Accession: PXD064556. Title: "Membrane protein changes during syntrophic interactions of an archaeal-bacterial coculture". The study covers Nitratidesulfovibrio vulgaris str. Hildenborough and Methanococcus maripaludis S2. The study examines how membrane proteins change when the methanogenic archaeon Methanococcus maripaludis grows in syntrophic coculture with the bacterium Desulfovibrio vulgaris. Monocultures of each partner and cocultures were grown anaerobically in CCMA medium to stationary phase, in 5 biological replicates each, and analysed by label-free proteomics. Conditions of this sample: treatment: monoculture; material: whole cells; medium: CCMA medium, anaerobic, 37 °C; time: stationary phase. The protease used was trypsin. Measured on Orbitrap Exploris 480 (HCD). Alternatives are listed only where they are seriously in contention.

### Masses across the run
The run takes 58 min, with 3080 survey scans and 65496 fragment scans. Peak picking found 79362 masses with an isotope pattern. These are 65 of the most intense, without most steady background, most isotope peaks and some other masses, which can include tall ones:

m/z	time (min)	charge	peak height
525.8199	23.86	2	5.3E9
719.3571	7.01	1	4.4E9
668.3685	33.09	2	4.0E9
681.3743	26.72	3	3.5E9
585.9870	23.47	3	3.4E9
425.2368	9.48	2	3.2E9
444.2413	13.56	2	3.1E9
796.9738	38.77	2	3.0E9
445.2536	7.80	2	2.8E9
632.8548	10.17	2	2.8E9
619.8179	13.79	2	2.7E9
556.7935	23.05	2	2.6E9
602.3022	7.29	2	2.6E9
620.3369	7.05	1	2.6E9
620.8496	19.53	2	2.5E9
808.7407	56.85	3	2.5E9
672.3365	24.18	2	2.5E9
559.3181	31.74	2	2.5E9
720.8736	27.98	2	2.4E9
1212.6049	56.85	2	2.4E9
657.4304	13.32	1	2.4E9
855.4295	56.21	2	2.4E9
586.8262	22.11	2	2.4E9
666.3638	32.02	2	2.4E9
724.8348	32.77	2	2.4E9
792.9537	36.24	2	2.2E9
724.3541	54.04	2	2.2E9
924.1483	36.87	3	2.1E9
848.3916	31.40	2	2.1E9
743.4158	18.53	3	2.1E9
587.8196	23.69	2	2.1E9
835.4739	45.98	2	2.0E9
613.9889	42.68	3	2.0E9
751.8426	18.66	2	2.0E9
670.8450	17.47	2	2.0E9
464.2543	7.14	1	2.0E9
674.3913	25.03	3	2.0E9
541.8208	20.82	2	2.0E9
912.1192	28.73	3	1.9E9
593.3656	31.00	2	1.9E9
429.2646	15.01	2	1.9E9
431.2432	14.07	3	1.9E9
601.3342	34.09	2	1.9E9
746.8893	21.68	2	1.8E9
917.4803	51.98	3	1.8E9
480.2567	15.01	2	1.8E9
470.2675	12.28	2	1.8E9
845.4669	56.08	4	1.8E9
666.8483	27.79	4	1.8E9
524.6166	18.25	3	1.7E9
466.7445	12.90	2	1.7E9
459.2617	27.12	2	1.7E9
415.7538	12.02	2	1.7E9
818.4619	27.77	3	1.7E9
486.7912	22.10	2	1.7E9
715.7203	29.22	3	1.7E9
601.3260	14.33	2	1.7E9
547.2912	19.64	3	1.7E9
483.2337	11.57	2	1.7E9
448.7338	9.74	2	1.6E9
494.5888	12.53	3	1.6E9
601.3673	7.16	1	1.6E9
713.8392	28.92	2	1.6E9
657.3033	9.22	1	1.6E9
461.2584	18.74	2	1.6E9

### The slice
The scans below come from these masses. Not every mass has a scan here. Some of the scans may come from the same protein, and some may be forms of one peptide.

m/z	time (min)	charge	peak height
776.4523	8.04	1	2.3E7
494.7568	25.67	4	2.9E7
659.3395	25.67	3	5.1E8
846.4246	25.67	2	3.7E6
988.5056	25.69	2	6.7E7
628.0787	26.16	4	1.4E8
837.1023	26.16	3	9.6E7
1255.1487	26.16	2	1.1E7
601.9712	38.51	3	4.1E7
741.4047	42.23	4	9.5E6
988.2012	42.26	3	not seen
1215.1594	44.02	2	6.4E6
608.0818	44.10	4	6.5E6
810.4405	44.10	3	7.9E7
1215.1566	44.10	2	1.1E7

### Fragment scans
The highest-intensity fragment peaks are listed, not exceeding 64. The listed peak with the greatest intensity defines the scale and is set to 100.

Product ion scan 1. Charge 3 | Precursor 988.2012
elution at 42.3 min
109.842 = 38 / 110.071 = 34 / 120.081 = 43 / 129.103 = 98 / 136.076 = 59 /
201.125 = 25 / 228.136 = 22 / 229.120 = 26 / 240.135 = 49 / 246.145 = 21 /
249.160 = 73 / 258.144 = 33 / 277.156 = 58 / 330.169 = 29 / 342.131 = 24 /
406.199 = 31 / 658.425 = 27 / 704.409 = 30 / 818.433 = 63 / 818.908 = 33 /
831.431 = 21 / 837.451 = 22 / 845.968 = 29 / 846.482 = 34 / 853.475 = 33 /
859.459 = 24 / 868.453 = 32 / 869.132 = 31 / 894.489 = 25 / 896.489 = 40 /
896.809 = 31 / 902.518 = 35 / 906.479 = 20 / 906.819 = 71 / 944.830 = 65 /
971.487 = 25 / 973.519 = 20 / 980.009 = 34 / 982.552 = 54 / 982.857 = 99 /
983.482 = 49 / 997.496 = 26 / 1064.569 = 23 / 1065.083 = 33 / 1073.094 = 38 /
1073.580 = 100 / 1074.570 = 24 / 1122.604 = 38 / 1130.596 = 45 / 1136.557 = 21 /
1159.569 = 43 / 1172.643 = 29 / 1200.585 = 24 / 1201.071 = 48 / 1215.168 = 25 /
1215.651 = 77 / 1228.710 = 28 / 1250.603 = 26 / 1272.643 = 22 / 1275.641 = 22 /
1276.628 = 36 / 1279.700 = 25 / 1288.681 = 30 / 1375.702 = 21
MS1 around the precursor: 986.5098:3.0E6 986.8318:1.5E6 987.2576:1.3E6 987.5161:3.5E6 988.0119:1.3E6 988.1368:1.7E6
Identified fragments:
  246.145 y2 +NL
  1228.710 y10
  845.968 y14++
  902.518 y15++ +L
  1073.094 y18++ +PED
  1215.168 y21++ +GLN
  277.156 b2 +YL
  406.199 b3 +E
  704.409 b6 +KGL
  818.433 b7 +N
  1159.569 b10 +PED
  1272.643 b11 +L
  228.136 y2-H2O
  229.120 y2-NH3
  837.451 y14-NH3++
  1064.569 y18-NH3++
  249.160 a2
  342.131 int PED
  110.071 immonium H
  136.076 immonium Y
Putative peptide: YLEKGLNPEDLPEHVEELKEKILNL - 90%
From: Large ribosomal subunit protein uL18 (rpl18, Q6LXD4)

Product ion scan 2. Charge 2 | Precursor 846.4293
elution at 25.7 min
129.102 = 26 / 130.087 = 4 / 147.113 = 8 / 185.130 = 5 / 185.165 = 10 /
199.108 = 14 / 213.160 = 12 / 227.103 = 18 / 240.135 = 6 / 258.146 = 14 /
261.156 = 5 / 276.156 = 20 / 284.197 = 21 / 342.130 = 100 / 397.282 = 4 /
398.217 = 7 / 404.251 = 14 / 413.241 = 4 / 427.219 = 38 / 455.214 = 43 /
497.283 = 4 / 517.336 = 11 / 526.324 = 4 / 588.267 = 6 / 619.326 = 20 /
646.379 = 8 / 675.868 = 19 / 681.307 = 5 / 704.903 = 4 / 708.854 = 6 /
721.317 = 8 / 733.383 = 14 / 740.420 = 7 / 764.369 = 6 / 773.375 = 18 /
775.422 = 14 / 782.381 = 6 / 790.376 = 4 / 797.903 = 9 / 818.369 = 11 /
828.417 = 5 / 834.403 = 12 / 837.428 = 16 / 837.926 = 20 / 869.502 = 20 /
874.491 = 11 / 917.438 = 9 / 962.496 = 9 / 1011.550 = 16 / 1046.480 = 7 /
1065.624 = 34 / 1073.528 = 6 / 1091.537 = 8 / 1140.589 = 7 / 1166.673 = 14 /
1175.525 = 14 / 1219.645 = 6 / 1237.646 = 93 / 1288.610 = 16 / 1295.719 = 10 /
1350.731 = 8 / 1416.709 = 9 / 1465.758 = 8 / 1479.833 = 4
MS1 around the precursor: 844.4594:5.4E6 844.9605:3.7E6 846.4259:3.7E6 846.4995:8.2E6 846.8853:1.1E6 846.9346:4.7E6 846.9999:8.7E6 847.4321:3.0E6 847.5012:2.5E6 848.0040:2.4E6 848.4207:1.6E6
Identified fragments:
  147.113 y1 +K
  276.156 y2 +E
  404.251 y3 +K
  517.336 y4 +L
  646.379 y5 +E
  775.422 y6 +E
  874.491 y7 +V
  1011.550 y8 +H
  1140.589 y9 +E
  1237.646 y10 +P
  619.326 y10++
  1350.731 y11 +L
  675.868 y11++
  1465.758 y12 +D
  733.383 y12++
  797.903 y13++ +E
  227.103 b2 +PE
  342.130 b3 +D
  455.214 b4 +L
  681.307 b6 +PE
  818.369 b7 +H
  917.438 b8 +V
  1046.480 b9 +E
  1175.525 b10 +E
  588.267 b10++
  1288.610 b11 +L
  1416.709 b12 +K
  708.854 b12++
  773.375 b13++ +E
  129.102 y1-H2O
  130.087 y1-NH3
  258.146 y2-H2O
  1219.645 y10-H2O
  764.369 b13-H2O++
  199.108 a2
  427.219 a4
  790.376 a7
  837.428 precursor-H2O++
  721.317 int PEHVEE
  837.926 precursor-H2O++ iso1
Putative peptide: PEDLPEHVEELKEK - 99%
From: Large ribosomal subunit protein uL18 (rpl18, Q6LXD4)

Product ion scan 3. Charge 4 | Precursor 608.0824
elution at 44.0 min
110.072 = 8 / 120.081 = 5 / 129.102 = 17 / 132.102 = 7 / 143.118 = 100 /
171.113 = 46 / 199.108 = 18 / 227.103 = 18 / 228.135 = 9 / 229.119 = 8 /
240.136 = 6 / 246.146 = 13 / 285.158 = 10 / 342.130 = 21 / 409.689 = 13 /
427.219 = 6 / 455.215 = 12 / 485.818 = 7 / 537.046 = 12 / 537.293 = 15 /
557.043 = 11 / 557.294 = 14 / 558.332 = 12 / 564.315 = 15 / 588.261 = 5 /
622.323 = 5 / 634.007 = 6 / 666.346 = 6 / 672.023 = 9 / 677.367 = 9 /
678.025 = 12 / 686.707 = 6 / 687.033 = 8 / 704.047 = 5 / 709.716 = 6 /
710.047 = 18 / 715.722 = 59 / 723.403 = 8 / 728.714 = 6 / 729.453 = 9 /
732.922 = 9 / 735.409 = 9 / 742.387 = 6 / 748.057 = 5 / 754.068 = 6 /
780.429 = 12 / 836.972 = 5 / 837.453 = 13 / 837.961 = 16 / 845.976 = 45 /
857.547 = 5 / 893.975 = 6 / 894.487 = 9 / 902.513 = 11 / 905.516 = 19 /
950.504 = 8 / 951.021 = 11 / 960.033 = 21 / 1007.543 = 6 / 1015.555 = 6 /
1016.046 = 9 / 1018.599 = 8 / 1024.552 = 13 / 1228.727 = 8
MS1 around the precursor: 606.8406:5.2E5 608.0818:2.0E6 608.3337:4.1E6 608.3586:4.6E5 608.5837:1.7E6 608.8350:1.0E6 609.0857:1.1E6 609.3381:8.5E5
Against scan 1, this peptide measures about 533.28 Da lighter. The peaks in common include that scan's y2, y10, y14++ and y15++. Moved by the same mass: that scan's b7 to 285.158 (b3 here).
Identified fragments:
  132.102 y1 +L
  246.146 y2 +N
  729.453 y6
  857.547 y7 +K
  485.818 y8++ +L
  1228.727 y10 +EE
  732.922 y12++ +HV
  845.976 y14++ +PE
  564.315 y14+++
  902.513 y15++ +L
  960.033 y16++ +D
  1024.552 y17++ +E
  715.722 y18+++ +P
  537.046 y18++++
  171.113 b2 +GL
  285.158 b3 +N
  728.714 b19+++
  228.135 y2-H2O
  229.119 y2-NH3
  836.972 y14-H2O++
  837.453 y14-NH3++
  951.021 y16-H2O++
  1015.555 y17-H2O++
  1016.046 y17-NH3++
  143.118 a2
  199.108 int PE-CO
  227.103 int PE
  342.130 int PED
  455.215 int PEDL
  110.072 immonium H
  537.293 y18++++ iso1
  837.961 y14-NH3++ iso1
Putative peptide: GLNPEDLPEHVEELKEKILNL - 99%
From: Large ribosomal subunit protein uL18 (rpl18, Q6LXD4)

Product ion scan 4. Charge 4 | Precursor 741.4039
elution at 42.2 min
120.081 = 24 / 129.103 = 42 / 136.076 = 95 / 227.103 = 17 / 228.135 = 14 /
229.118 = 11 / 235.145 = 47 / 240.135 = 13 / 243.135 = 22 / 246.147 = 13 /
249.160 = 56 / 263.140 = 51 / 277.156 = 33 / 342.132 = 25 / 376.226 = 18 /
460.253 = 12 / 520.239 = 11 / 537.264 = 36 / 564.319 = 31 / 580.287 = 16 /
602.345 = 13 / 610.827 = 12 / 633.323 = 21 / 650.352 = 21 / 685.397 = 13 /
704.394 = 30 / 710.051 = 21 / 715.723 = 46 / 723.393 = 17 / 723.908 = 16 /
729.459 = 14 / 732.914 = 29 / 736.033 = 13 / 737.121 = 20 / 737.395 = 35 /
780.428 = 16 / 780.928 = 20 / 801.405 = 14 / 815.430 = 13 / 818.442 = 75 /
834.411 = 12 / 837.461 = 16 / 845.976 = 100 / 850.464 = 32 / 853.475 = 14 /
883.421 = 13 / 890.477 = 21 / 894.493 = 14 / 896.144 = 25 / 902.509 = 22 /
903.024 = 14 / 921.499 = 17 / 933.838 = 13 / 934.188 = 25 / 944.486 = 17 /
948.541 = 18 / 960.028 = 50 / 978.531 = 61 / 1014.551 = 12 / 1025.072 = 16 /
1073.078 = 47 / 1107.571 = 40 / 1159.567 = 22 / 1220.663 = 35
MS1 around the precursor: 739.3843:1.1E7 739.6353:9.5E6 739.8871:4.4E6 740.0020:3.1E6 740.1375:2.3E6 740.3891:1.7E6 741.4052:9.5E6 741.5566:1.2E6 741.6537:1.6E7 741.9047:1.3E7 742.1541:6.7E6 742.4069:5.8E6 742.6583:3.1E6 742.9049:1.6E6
Same neutral mass as scan 1, at another charge and at about the same time. Recurring here: that scan's b2, b6, b7, b10, y2, y14++, y15++ and y18++.
Identified fragments:
  246.147 y2 +NL
  729.459 y6
  845.976 y14++
  564.319 y14+++
  902.509 y15++ +L
  960.028 y16++ +D
  1073.078 y18++ +PE
  715.723 y18+++
  896.144 y23+++
  933.838 y24+++ +L
  277.156 b2 +YL
  704.394 b6
  818.442 b7 +N
  1159.567 b10 +PED
  580.287 b10++
  228.135 y2-H2O
  229.118 y2-NH3
  837.461 y14-NH3++
  801.405 b7-NH3
  249.160 a2
  227.103 int PE
  243.135 int LE
  342.132 int PED
  136.076 immonium Y
Putative peptide: YLEKGLNPEDLPEHVEELKEKILNL - 90%
From: Large ribosomal subunit protein uL18 (rpl18, Q6LXD4)
Probable second peptide in the scan: YVIEGALSIKDQF (2+, m/z 741.90): b2 263.140, b3 376.226, b6 633.323, y5 650.352, y7 850.464, y9 978.531, y10 1107.571, y11 1220.663

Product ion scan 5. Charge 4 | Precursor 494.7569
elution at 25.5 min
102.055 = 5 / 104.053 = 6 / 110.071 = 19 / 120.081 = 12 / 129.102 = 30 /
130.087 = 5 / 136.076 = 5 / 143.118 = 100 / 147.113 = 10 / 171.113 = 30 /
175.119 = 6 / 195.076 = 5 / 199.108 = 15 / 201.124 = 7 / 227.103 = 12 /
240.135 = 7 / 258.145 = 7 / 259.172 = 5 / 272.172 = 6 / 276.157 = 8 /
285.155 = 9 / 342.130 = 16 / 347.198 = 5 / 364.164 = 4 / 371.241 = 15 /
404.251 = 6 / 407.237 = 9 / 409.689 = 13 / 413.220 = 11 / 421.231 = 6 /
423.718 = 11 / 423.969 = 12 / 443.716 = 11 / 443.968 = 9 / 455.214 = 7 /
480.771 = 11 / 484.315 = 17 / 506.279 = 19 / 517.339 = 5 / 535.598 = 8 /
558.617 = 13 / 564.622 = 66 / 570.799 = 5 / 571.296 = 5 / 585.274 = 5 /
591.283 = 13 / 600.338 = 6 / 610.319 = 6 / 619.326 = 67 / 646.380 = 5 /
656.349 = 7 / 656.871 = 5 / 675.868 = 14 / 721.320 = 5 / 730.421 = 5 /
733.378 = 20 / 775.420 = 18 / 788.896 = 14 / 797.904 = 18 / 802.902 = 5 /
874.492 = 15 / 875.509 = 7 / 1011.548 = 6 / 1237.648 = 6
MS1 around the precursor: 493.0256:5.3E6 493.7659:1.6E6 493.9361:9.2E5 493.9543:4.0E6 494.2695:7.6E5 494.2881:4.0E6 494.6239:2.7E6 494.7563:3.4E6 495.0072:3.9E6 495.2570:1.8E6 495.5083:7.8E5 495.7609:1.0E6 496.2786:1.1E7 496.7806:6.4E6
Relative to scan 2, the neutral mass is about 284.15 Da heavier. The two peak together, so the shorter may have broken off the longer in the ion source. The peaks in common include scan 2's y6, y7, y8, y10, y10++, y11++, y12++ and y13++.
Identified fragments:
  147.113 y1 +K
  276.157 y2 +E
  404.251 y3 +K
  517.339 y4 +L
  259.172 y4++
  646.380 y5 +E
  775.420 y6 +E
  874.492 y7 +V
  1011.548 y8 +H
  506.279 y8++
  570.799 y9++ +E
  1237.648 y10 +P
  619.326 y10++
  413.220 y10+++
  675.868 y11++ +L
  733.378 y12++ +D
  797.904 y13++ +E
  564.622 y14+++ +P
  423.718 y14++++
  171.113 b2 +GL
  285.155 b3 +N
  129.102 y1-H2O
  130.087 y1-NH3
  258.145 y2-H2O
  610.319 y10-H2O++
  788.896 y13-H2O++
  143.118 a2
  199.108 int PE-CO
  227.103 int PE
  342.130 int PED
  364.164 int PEH
  455.214 int PEDL
  721.320 int PEHVEE
  102.055 immonium E
  110.071 immonium H
  423.969 y14++++ iso1
  571.296 y9++ iso1
Putative peptide: GLNPEDLPEHVEELKEK - 99%
From: Large ribosomal subunit protein uL18 (rpl18, Q6LXD4)

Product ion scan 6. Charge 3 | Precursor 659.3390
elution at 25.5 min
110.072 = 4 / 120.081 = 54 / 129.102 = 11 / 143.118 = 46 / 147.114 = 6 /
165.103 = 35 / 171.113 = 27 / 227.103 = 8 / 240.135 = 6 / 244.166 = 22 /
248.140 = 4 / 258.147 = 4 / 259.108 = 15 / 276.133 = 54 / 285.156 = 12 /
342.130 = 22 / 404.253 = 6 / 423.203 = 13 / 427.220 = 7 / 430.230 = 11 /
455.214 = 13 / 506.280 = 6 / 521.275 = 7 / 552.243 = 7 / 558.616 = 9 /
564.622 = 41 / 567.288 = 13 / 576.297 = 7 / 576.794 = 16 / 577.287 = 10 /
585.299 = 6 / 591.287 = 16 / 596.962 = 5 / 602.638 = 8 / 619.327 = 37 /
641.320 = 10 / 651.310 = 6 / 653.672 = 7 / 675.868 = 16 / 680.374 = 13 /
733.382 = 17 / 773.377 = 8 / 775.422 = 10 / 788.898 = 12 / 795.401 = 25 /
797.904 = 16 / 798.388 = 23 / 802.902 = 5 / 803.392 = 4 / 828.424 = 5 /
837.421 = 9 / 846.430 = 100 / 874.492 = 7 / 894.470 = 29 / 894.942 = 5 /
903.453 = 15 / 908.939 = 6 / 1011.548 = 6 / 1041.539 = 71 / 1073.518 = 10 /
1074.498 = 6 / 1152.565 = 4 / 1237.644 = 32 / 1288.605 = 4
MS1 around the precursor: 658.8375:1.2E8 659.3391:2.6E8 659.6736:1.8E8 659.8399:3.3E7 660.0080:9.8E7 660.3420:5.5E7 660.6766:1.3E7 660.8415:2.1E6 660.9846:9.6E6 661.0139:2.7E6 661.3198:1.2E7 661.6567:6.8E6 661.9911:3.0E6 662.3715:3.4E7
Same neutral mass as scan 5, at another charge and at about the same time. Shared peaks include scan 5's y8, y8++, y10, y10++, y11++, y12++, y13++ and y14+++.
Identified fragments:
  147.114 y1 +K
  404.253 y3 +KE
  775.422 y6 +EEL
  874.492 y7 +V
  1011.548 y8 +H
  506.280 y8++
  1237.644 y10 +PE
  619.327 y10++
  675.868 y11++ +L
  733.382 y12++ +D
  797.904 y13++ +E
  846.430 y14++ +P
  564.622 y14+++
  903.453 y15++ +N
  602.638 y15+++
  171.113 b2 +GL
  285.156 b3 +N
  129.102 y1-H2O
  258.147 y2-H2O
  788.898 y13-H2O++
  837.421 y14-H2O++
  894.942 y15-NH3++
  143.118 a2
  342.130 int PED
  455.214 int PEDL
  110.072 immonium H
Putative peptide: GLNPEDLPEHVEELKEK - 99%
From: Large ribosomal subunit protein uL18 (rpl18, Q6LXD4)
Probable second peptide in the scan: FQFVDIHGEPK (2+, m/z 658.84): y2 244.166, b2 276.133, b3 423.203, y4 430.230, y5 567.288, y6 680.374, y7 795.401, y8 894.470, y9 1041.539

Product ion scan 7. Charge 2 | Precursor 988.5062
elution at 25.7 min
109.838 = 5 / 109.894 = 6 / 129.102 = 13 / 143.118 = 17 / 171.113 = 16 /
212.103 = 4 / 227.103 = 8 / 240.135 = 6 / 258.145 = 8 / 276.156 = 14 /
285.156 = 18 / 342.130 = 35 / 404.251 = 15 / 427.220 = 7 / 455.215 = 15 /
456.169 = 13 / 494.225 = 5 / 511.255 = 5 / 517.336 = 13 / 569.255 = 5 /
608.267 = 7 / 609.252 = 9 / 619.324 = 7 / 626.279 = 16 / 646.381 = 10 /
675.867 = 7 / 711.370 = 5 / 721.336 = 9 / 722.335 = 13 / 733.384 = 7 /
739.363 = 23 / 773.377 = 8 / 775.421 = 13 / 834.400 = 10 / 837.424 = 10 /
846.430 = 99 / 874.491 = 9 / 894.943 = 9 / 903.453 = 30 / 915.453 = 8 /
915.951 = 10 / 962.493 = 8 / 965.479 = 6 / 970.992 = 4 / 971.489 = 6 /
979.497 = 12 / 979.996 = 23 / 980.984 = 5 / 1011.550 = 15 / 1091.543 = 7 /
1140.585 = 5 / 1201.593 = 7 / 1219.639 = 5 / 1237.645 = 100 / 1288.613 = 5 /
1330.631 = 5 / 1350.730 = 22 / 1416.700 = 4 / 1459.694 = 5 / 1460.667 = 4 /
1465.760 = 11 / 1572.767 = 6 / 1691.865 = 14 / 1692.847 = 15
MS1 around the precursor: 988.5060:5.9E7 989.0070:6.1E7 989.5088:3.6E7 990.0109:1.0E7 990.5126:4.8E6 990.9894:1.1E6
Same neutral mass as scan 5, at another charge and at about the same time. Recurring here: that scan's y5, y6, y7, y8, y10, y10++, y11++ and y12++.
Identified fragments:
  276.156 y2 +EK
  404.251 y3 +K
  517.336 y4 +L
  646.381 y5 +E
  775.421 y6 +E
  874.491 y7 +V
  1011.550 y8 +H
  1140.585 y9 +E
  1237.645 y10 +P
  619.324 y10++
  1350.730 y11 +L
  675.867 y11++
  1465.760 y12 +D
  733.384 y12++
  1691.865 y14 +PE
  846.430 y14++
  903.453 y15++ +N
  171.113 b2 +GL
  285.156 b3 +N
  511.255 b5 +PE
  626.279 b6 +D
  739.363 b7 +L
  1201.593 b11
  1330.631 b12 +E
  1572.767 b14 +EL
  915.453 b16++ +KE
  129.102 y1-H2O
  258.145 y2-H2O
  1219.639 y10-H2O
  837.424 y14-H2O++
  894.943 y15-NH3++
  494.225 b5-NH3
  608.267 b6-H2O
  609.252 b6-NH3
  722.335 b7-NH3
  721.336 b13-H2O++
  143.118 a2
  711.370 a7
  979.497 precursor-H2O++
  979.996 precursor-NH3++
  212.103 int NP
  227.103 int PE
  342.130 int PED
  455.215 int PEDL
  915.951 b16++ iso1
Putative peptide: GLNPEDLPEHVEELKEK - 99%
From: Large ribosomal subunit protein uL18 (rpl18, Q6LXD4)

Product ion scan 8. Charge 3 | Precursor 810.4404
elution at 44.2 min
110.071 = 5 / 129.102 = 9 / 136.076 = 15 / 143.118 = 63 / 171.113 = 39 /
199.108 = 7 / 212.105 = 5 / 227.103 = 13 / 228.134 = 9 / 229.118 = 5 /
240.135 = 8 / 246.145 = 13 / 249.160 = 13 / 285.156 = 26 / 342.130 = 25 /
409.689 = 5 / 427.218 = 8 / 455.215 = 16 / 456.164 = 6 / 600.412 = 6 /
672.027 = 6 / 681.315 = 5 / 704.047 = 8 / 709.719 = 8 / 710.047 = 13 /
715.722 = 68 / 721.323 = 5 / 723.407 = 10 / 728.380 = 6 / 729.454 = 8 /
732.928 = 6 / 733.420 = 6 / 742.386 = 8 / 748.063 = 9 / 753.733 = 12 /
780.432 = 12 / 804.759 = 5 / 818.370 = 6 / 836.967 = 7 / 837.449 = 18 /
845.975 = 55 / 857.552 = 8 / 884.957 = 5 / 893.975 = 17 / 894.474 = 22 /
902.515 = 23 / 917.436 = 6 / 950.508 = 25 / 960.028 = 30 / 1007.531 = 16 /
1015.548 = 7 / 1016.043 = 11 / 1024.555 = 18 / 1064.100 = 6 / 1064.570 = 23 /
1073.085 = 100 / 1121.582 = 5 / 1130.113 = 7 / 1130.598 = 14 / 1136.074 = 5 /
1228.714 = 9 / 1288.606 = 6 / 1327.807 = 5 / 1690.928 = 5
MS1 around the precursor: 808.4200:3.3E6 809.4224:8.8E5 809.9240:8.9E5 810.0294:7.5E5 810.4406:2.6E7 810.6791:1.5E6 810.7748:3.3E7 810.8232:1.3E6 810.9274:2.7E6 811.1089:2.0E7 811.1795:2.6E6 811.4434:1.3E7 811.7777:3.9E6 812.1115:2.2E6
The same neutral mass as scan 3, in a different charge state and at about the same time. Recurring here: scan 3's y7, y10, y12++, y14++, y15++, y16++, y17++ and y18+++.
Identified fragments:
  246.145 y2 +NL
  600.412 y5 +KIL
  729.454 y6 +E
  857.552 y7 +K
  1228.714 y10 +EEL
  1327.807 y11 +V
  732.928 y12++ +H
  1690.928 y14 +PE
  845.975 y14++
  902.515 y15++ +L
  960.028 y16++ +D
  1024.555 y17++ +E
  1073.085 y18++ +P
  715.722 y18+++
  1130.113 y19++ +N
  753.733 y19+++
  171.113 b2 +GL
  285.156 b3 +N
  228.134 y2-H2O
  229.118 y2-NH3
  836.967 y14-H2O++
  837.449 y14-NH3++
  1015.548 y17-H2O++
  1016.043 y17-NH3++
  1064.570 y18-NH3++
  1121.582 y19-NH3++
  721.323 b13-H2O++
  143.118 a2
  804.759 precursor-NH3+++
  199.108 int PE-CO
  212.105 int NP
  227.103 int PE
  342.130 int PED
  455.215 int PEDL
  681.315 int PEDLPE
  110.071 immonium H
Putative peptide: GLNPEDLPEHVEELKEKILNL - 99%
From: Large ribosomal subunit protein uL18 (rpl18, Q6LXD4)

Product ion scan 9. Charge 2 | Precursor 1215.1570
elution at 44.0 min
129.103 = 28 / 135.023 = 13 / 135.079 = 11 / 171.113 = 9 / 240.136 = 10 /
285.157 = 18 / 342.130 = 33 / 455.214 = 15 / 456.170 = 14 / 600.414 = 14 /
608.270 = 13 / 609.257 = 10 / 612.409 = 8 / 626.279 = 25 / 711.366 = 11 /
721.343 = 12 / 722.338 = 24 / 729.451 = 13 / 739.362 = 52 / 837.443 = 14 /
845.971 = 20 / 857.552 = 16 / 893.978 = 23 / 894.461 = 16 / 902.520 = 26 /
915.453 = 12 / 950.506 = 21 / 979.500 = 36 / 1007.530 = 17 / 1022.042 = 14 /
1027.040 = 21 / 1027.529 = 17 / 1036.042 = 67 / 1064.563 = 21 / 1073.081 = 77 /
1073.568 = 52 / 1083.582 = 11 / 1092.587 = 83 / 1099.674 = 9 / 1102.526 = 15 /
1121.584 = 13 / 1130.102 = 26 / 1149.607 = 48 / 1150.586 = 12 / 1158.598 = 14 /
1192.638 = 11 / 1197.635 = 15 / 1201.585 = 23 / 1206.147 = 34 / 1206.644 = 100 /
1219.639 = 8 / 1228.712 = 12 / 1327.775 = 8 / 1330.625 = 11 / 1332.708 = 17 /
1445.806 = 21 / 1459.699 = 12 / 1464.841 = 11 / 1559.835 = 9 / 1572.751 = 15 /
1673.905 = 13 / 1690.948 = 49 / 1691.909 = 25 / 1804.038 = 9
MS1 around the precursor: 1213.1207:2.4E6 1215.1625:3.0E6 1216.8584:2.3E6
Same neutral mass as scan 8, at another charge and at about the same time. The peaks in common include that scan's y6, y7, y10, y14, y14++, y15++, y18++ and y19++.
Identified fragments:
  600.414 y5
  729.451 y6 +E
  857.552 y7 +K
  1099.674 y9 +EL
  1228.712 y10 +E
  1327.775 y11 +V
  1464.841 y12 +H
  1690.948 y14 +PE
  845.971 y14++
  1804.038 y15 +L
  902.520 y15++
  1073.081 y18++ +PED
  1130.102 y19++ +N
  171.113 b2 +GL
  285.157 b3 +N
  626.279 b6 +PED
  739.362 b7 +L
  1102.526 b10 +PEH
  1201.585 b11 +V
  1330.625 b12 +E
  1572.751 b14 +EL
  915.453 b16++ +KE
  979.500 b17++ +K
  1036.042 b18++ +I
  1092.587 b19++ +L
  1149.607 b20++ +N
  1673.905 y14-NH3
  1064.563 y18-NH3++
  1121.584 y19-NH3++
  608.270 b6-H2O
  609.257 b6-NH3
  721.343 b7-H2O
  722.338 b7-NH3
  1027.040 b18-H2O++
  1027.529 b18-NH3++
  1083.582 b19-H2O++
  711.366 a7
  1206.147 precursor-H2O++
  1206.644 precursor-NH3++
  342.130 int PED
  455.214 int PEDL
Putative peptide: GLNPEDLPEHVEELKEKILNL - 99%
From: Large ribosomal subunit protein uL18 (rpl18, Q6LXD4)

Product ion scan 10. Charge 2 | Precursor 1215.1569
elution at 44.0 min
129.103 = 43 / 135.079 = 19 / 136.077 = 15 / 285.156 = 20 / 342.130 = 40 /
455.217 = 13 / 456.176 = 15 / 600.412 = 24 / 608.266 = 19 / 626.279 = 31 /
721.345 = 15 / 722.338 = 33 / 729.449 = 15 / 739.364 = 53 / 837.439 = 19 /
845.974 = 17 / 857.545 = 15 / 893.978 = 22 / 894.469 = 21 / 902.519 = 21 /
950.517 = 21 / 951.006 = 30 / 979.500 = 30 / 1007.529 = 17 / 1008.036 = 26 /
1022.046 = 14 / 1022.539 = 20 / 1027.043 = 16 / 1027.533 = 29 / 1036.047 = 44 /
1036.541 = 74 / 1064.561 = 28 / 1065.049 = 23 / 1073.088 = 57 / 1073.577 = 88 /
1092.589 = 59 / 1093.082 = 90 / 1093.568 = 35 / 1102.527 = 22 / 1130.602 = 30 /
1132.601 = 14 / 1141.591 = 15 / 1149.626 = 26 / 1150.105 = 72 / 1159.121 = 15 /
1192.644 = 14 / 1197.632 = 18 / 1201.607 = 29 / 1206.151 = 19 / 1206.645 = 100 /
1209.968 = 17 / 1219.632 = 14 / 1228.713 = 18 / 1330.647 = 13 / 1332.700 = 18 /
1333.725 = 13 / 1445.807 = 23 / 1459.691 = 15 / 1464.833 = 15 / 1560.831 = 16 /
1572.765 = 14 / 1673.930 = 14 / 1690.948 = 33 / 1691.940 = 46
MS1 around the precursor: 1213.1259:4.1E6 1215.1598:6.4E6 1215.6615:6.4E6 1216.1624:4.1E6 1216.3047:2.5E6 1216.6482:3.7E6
Same neutral mass as scan 8, at another charge and at about the same time. Shared peaks include scan 8's y5, y6, y7, y10, y14, y14++, y15++ and y18++.
Identified fragments:
  600.412 y5
  729.449 y6 +E
  857.545 y7 +K
  1228.713 y10 +EEL
  1464.833 y12 +HV
  1690.948 y14 +PE
  845.974 y14++
  902.519 y15++ +L
  1073.088 y18++ +PED
  285.156 b3 +GLN
  626.279 b6 +PED
  739.364 b7 +L
  1102.527 b10 +PEH
  1201.607 b11 +V
  1330.647 b12 +E
  1459.691 b13 +E
  1572.765 b14 +L
  979.500 b17++ +KEK
  1036.047 b18++ +I
  1092.589 b19++ +L
  1149.626 b20++ +N
  1673.930 y14-NH3
  951.006 y16-H2O++
  1064.561 y18-NH3++
  608.266 b6-H2O
  721.345 b7-H2O
  722.338 b7-NH3
  1027.043 b18-H2O++
  1027.533 b18-NH3++
  1206.151 precursor-H2O++
  1206.645 precursor-NH3++
  342.130 int PED
  455.217 int PEDL
  456.176 int NPED
  1036.541 b18++ iso1
  1093.082 b19++ iso1
  1691.940 y14 iso1
Putative peptide: GLNPEDLPEHVEELKEKILNL - 99%
From: Large ribosomal subunit protein uL18 (rpl18, Q6LXD4)

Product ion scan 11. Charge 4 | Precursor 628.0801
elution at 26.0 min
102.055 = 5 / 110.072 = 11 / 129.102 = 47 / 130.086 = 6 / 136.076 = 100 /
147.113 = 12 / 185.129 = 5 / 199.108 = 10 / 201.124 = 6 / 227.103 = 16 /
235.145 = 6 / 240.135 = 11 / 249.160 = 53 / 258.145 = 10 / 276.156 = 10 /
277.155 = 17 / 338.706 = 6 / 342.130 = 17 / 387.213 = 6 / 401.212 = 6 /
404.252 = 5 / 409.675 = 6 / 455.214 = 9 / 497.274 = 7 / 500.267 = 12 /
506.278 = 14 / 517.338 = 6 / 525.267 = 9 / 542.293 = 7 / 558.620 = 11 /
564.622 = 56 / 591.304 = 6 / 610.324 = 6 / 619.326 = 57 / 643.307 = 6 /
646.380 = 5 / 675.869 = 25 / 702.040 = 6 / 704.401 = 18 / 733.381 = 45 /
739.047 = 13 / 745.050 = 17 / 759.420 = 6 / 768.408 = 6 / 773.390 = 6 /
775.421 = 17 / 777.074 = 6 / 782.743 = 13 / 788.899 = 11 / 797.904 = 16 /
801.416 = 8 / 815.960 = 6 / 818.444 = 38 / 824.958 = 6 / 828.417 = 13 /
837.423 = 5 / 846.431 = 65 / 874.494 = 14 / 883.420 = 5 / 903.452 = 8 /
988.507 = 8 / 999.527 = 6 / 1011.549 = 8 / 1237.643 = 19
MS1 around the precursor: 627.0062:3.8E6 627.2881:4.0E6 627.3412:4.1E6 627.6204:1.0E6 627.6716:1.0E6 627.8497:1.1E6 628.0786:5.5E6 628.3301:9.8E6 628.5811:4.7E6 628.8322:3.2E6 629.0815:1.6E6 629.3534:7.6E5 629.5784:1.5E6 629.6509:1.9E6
Compared with scan 1, this peptide measures about 453.29 Da lighter. Recurring here: scan 1's b2, b6 and b7. Moved by the same mass, divided by the ion's charge: scan 1's y10 to 775.421 (y6 here), y14++ to 619.326 (y10++ here), y15++ to 675.869 (y11++ here), y18++ to 846.431 (y14++ here), y21++ to 988.507 (y17++ here).
Identified fragments:
  147.113 y1 +K
  276.156 y2 +E
  404.252 y3 +K
  517.338 y4 +L
  646.380 y5 +E
  775.421 y6 +E
  874.494 y7 +V
  1011.549 y8 +H
  506.278 y8++
  1237.643 y10 +PE
  619.326 y10++
  675.869 y11++ +L
  733.381 y12++ +D
  797.904 y13++ +E
  846.431 y14++ +P
  564.622 y14+++
  903.452 y15++ +N
  988.507 y17++ +GL
  702.040 y18+++ +K
  745.050 y19+++ +E
  782.743 y20+++ +L
  277.155 b2 +YL
  704.401 b6
  818.444 b7 +N
  129.102 y1-H2O
  130.086 y1-NH3
  258.145 y2-H2O
  497.274 y8-H2O++
  610.324 y10-H2O++
  788.899 y13-H2O++
  837.423 y14-H2O++
  801.416 b7-NH3
  401.212 b7-NH3++
  249.160 a2
  199.108 int PE-CO
  227.103 int PE
  342.130 int PED
  455.214 int PEDL
  102.055 immonium E
  110.072 immonium H
  136.076 immonium Y
Putative peptide: YLEKGLNPEDLPEHVEELKEK - 99%
From: Large ribosomal subunit protein uL18 (rpl18, Q6LXD4)

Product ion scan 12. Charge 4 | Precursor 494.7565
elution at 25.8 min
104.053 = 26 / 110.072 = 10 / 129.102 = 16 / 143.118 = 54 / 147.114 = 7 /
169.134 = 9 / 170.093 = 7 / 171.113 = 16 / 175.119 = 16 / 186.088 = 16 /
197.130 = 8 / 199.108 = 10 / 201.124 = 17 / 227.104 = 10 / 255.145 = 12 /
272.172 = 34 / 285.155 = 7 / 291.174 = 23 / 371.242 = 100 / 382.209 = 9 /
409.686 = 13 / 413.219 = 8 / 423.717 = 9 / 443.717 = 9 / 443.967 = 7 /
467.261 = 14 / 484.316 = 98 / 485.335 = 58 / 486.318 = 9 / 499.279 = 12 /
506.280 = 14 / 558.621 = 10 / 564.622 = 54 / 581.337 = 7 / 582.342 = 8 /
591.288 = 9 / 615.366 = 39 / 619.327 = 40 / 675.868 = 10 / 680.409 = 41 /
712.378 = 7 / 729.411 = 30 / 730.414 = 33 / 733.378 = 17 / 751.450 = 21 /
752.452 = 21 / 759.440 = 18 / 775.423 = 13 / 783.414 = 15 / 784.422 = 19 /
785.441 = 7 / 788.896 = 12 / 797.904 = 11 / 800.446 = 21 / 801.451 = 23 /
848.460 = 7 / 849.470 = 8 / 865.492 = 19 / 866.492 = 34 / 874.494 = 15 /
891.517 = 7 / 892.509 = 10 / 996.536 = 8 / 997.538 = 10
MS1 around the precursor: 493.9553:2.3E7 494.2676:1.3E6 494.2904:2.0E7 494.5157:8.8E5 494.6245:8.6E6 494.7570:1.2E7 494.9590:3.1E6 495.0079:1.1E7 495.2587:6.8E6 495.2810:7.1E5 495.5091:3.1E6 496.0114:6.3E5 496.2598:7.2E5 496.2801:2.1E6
The same neutral mass as scan 7, at another charge and at about the same time. Recurring here: that scan's b2, b3, y6, y7, y10++, y11++ and y12++.
Identified fragments:
  147.114 y1 +K
  775.423 y6
  874.494 y7 +V
  506.280 y8++ +H
  619.327 y10++ +PE
  413.219 y10+++
  675.868 y11++ +L
  733.378 y12++ +D
  797.904 y13++ +E
  564.622 y14+++ +P
  423.717 y14++++
  171.113 b2 +GL
  285.155 b3 +N
  382.209 b4 +P
  129.102 y1-H2O
  788.896 y13-H2O++
  143.118 a2
  110.072 immonium H
Putative peptide: GLNPEDLPEHVEELKEK - 99%
From: Large ribosomal subunit protein uL18 (rpl18, Q6LXD4)
Probable second peptide in the scan: KQNLPVANMIVPR (3+, m/z 493.96): y1 175.119, y2 272.172, y3 371.242, y5 615.366, b6 680.409, y6 729.411, b7 751.450, y7 800.446, b8 865.492, b9 996.536

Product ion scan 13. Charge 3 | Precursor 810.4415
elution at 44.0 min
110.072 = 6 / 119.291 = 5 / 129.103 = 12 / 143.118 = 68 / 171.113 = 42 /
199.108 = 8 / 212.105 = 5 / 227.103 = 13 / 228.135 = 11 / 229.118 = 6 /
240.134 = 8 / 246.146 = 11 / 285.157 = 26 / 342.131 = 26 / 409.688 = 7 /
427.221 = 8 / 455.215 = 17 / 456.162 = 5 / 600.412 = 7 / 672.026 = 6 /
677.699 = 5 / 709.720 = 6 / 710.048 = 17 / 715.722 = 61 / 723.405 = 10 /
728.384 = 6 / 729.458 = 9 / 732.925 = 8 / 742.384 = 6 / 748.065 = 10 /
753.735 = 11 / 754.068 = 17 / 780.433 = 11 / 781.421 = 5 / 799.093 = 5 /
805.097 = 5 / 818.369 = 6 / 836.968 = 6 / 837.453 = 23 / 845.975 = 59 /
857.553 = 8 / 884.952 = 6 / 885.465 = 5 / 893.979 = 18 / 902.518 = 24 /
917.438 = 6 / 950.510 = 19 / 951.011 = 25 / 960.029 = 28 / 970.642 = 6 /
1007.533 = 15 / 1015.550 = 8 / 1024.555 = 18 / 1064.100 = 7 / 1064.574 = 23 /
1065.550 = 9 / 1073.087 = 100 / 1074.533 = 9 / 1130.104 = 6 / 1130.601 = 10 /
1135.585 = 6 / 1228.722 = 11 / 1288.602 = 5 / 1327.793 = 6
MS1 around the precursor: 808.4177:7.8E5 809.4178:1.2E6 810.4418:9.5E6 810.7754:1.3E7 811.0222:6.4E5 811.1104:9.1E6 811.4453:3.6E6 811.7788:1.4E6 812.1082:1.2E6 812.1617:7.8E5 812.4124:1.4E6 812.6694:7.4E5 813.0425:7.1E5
The same neutral mass as scan 3, in a different charge state and at about the same time. Recurring here: that scan's y7, y10, y12++, y14++, y15++, y16++, y17++ and y18+++.
Identified fragments:
  246.146 y2 +NL
  600.412 y5 +KIL
  729.458 y6 +E
  857.553 y7 +K
  970.642 y8 +L
  1228.722 y10 +EE
  1327.793 y11 +V
  732.925 y12++ +H
  845.975 y14++ +PE
  902.518 y15++ +L
  960.029 y16++ +D
  1024.555 y17++ +E
  1073.087 y18++ +P
  715.722 y18+++
  1130.104 y19++ +N
  753.735 y19+++
  171.113 b2 +GL
  285.157 b3 +N
  228.135 y2-H2O
  229.118 y2-NH3
  836.968 y14-H2O++
  837.453 y14-NH3++
  1015.550 y17-H2O++
  1064.574 y18-NH3++
  143.118 a2
  199.108 int PE-CO
  212.105 int NP
  227.103 int PE
  342.131 int PED
  455.215 int PEDL
  110.072 immonium H
  754.068 y19+++ iso1
  1130.601 y19++ iso1
Putative peptide: GLNPEDLPEHVEELKEKILNL - 99%
From: Large ribosomal subunit protein uL18 (rpl18, Q6LXD4)

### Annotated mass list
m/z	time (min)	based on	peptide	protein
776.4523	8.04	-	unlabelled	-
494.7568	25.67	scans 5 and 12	GLNPEDLPEHVEELKEK	rpl18
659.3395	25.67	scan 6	GLNPEDLPEHVEELKEK	rpl18
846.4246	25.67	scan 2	PEDLPEHVEELKEK	rpl18
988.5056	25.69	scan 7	GLNPEDLPEHVEELKEK	rpl18
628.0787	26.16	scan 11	YLEKGLNPEDLPEHVEELKEK	rpl18
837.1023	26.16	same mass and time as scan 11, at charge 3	YLEKGLNPEDLPEHVEELKEK	rpl18
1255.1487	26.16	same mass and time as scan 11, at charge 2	YLEKGLNPEDLPEHVEELKEK	rpl18
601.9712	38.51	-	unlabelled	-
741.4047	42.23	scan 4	YLEKGLNPEDLPEHVEELKEKILNL	rpl18
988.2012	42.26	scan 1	YLEKGLNPEDLPEHVEELKEKILNL	rpl18
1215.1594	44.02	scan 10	GLNPEDLPEHVEELKEKILNL	rpl18
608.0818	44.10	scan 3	GLNPEDLPEHVEELKEKILNL	rpl18
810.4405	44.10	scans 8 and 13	GLNPEDLPEHVEELKEKILNL	rpl18
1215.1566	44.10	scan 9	GLNPEDLPEHVEELKEKILNL	rpl18

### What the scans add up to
- Scans 1, 2, 3, 4, 5, 6, 7, 8, 9, 10, 11, 12 and 13: 5 peptides of Large ribosomal subunit protein uL18 (rpl18, Q6LXD4). These scans cover residues 169-193 of its 193 residues.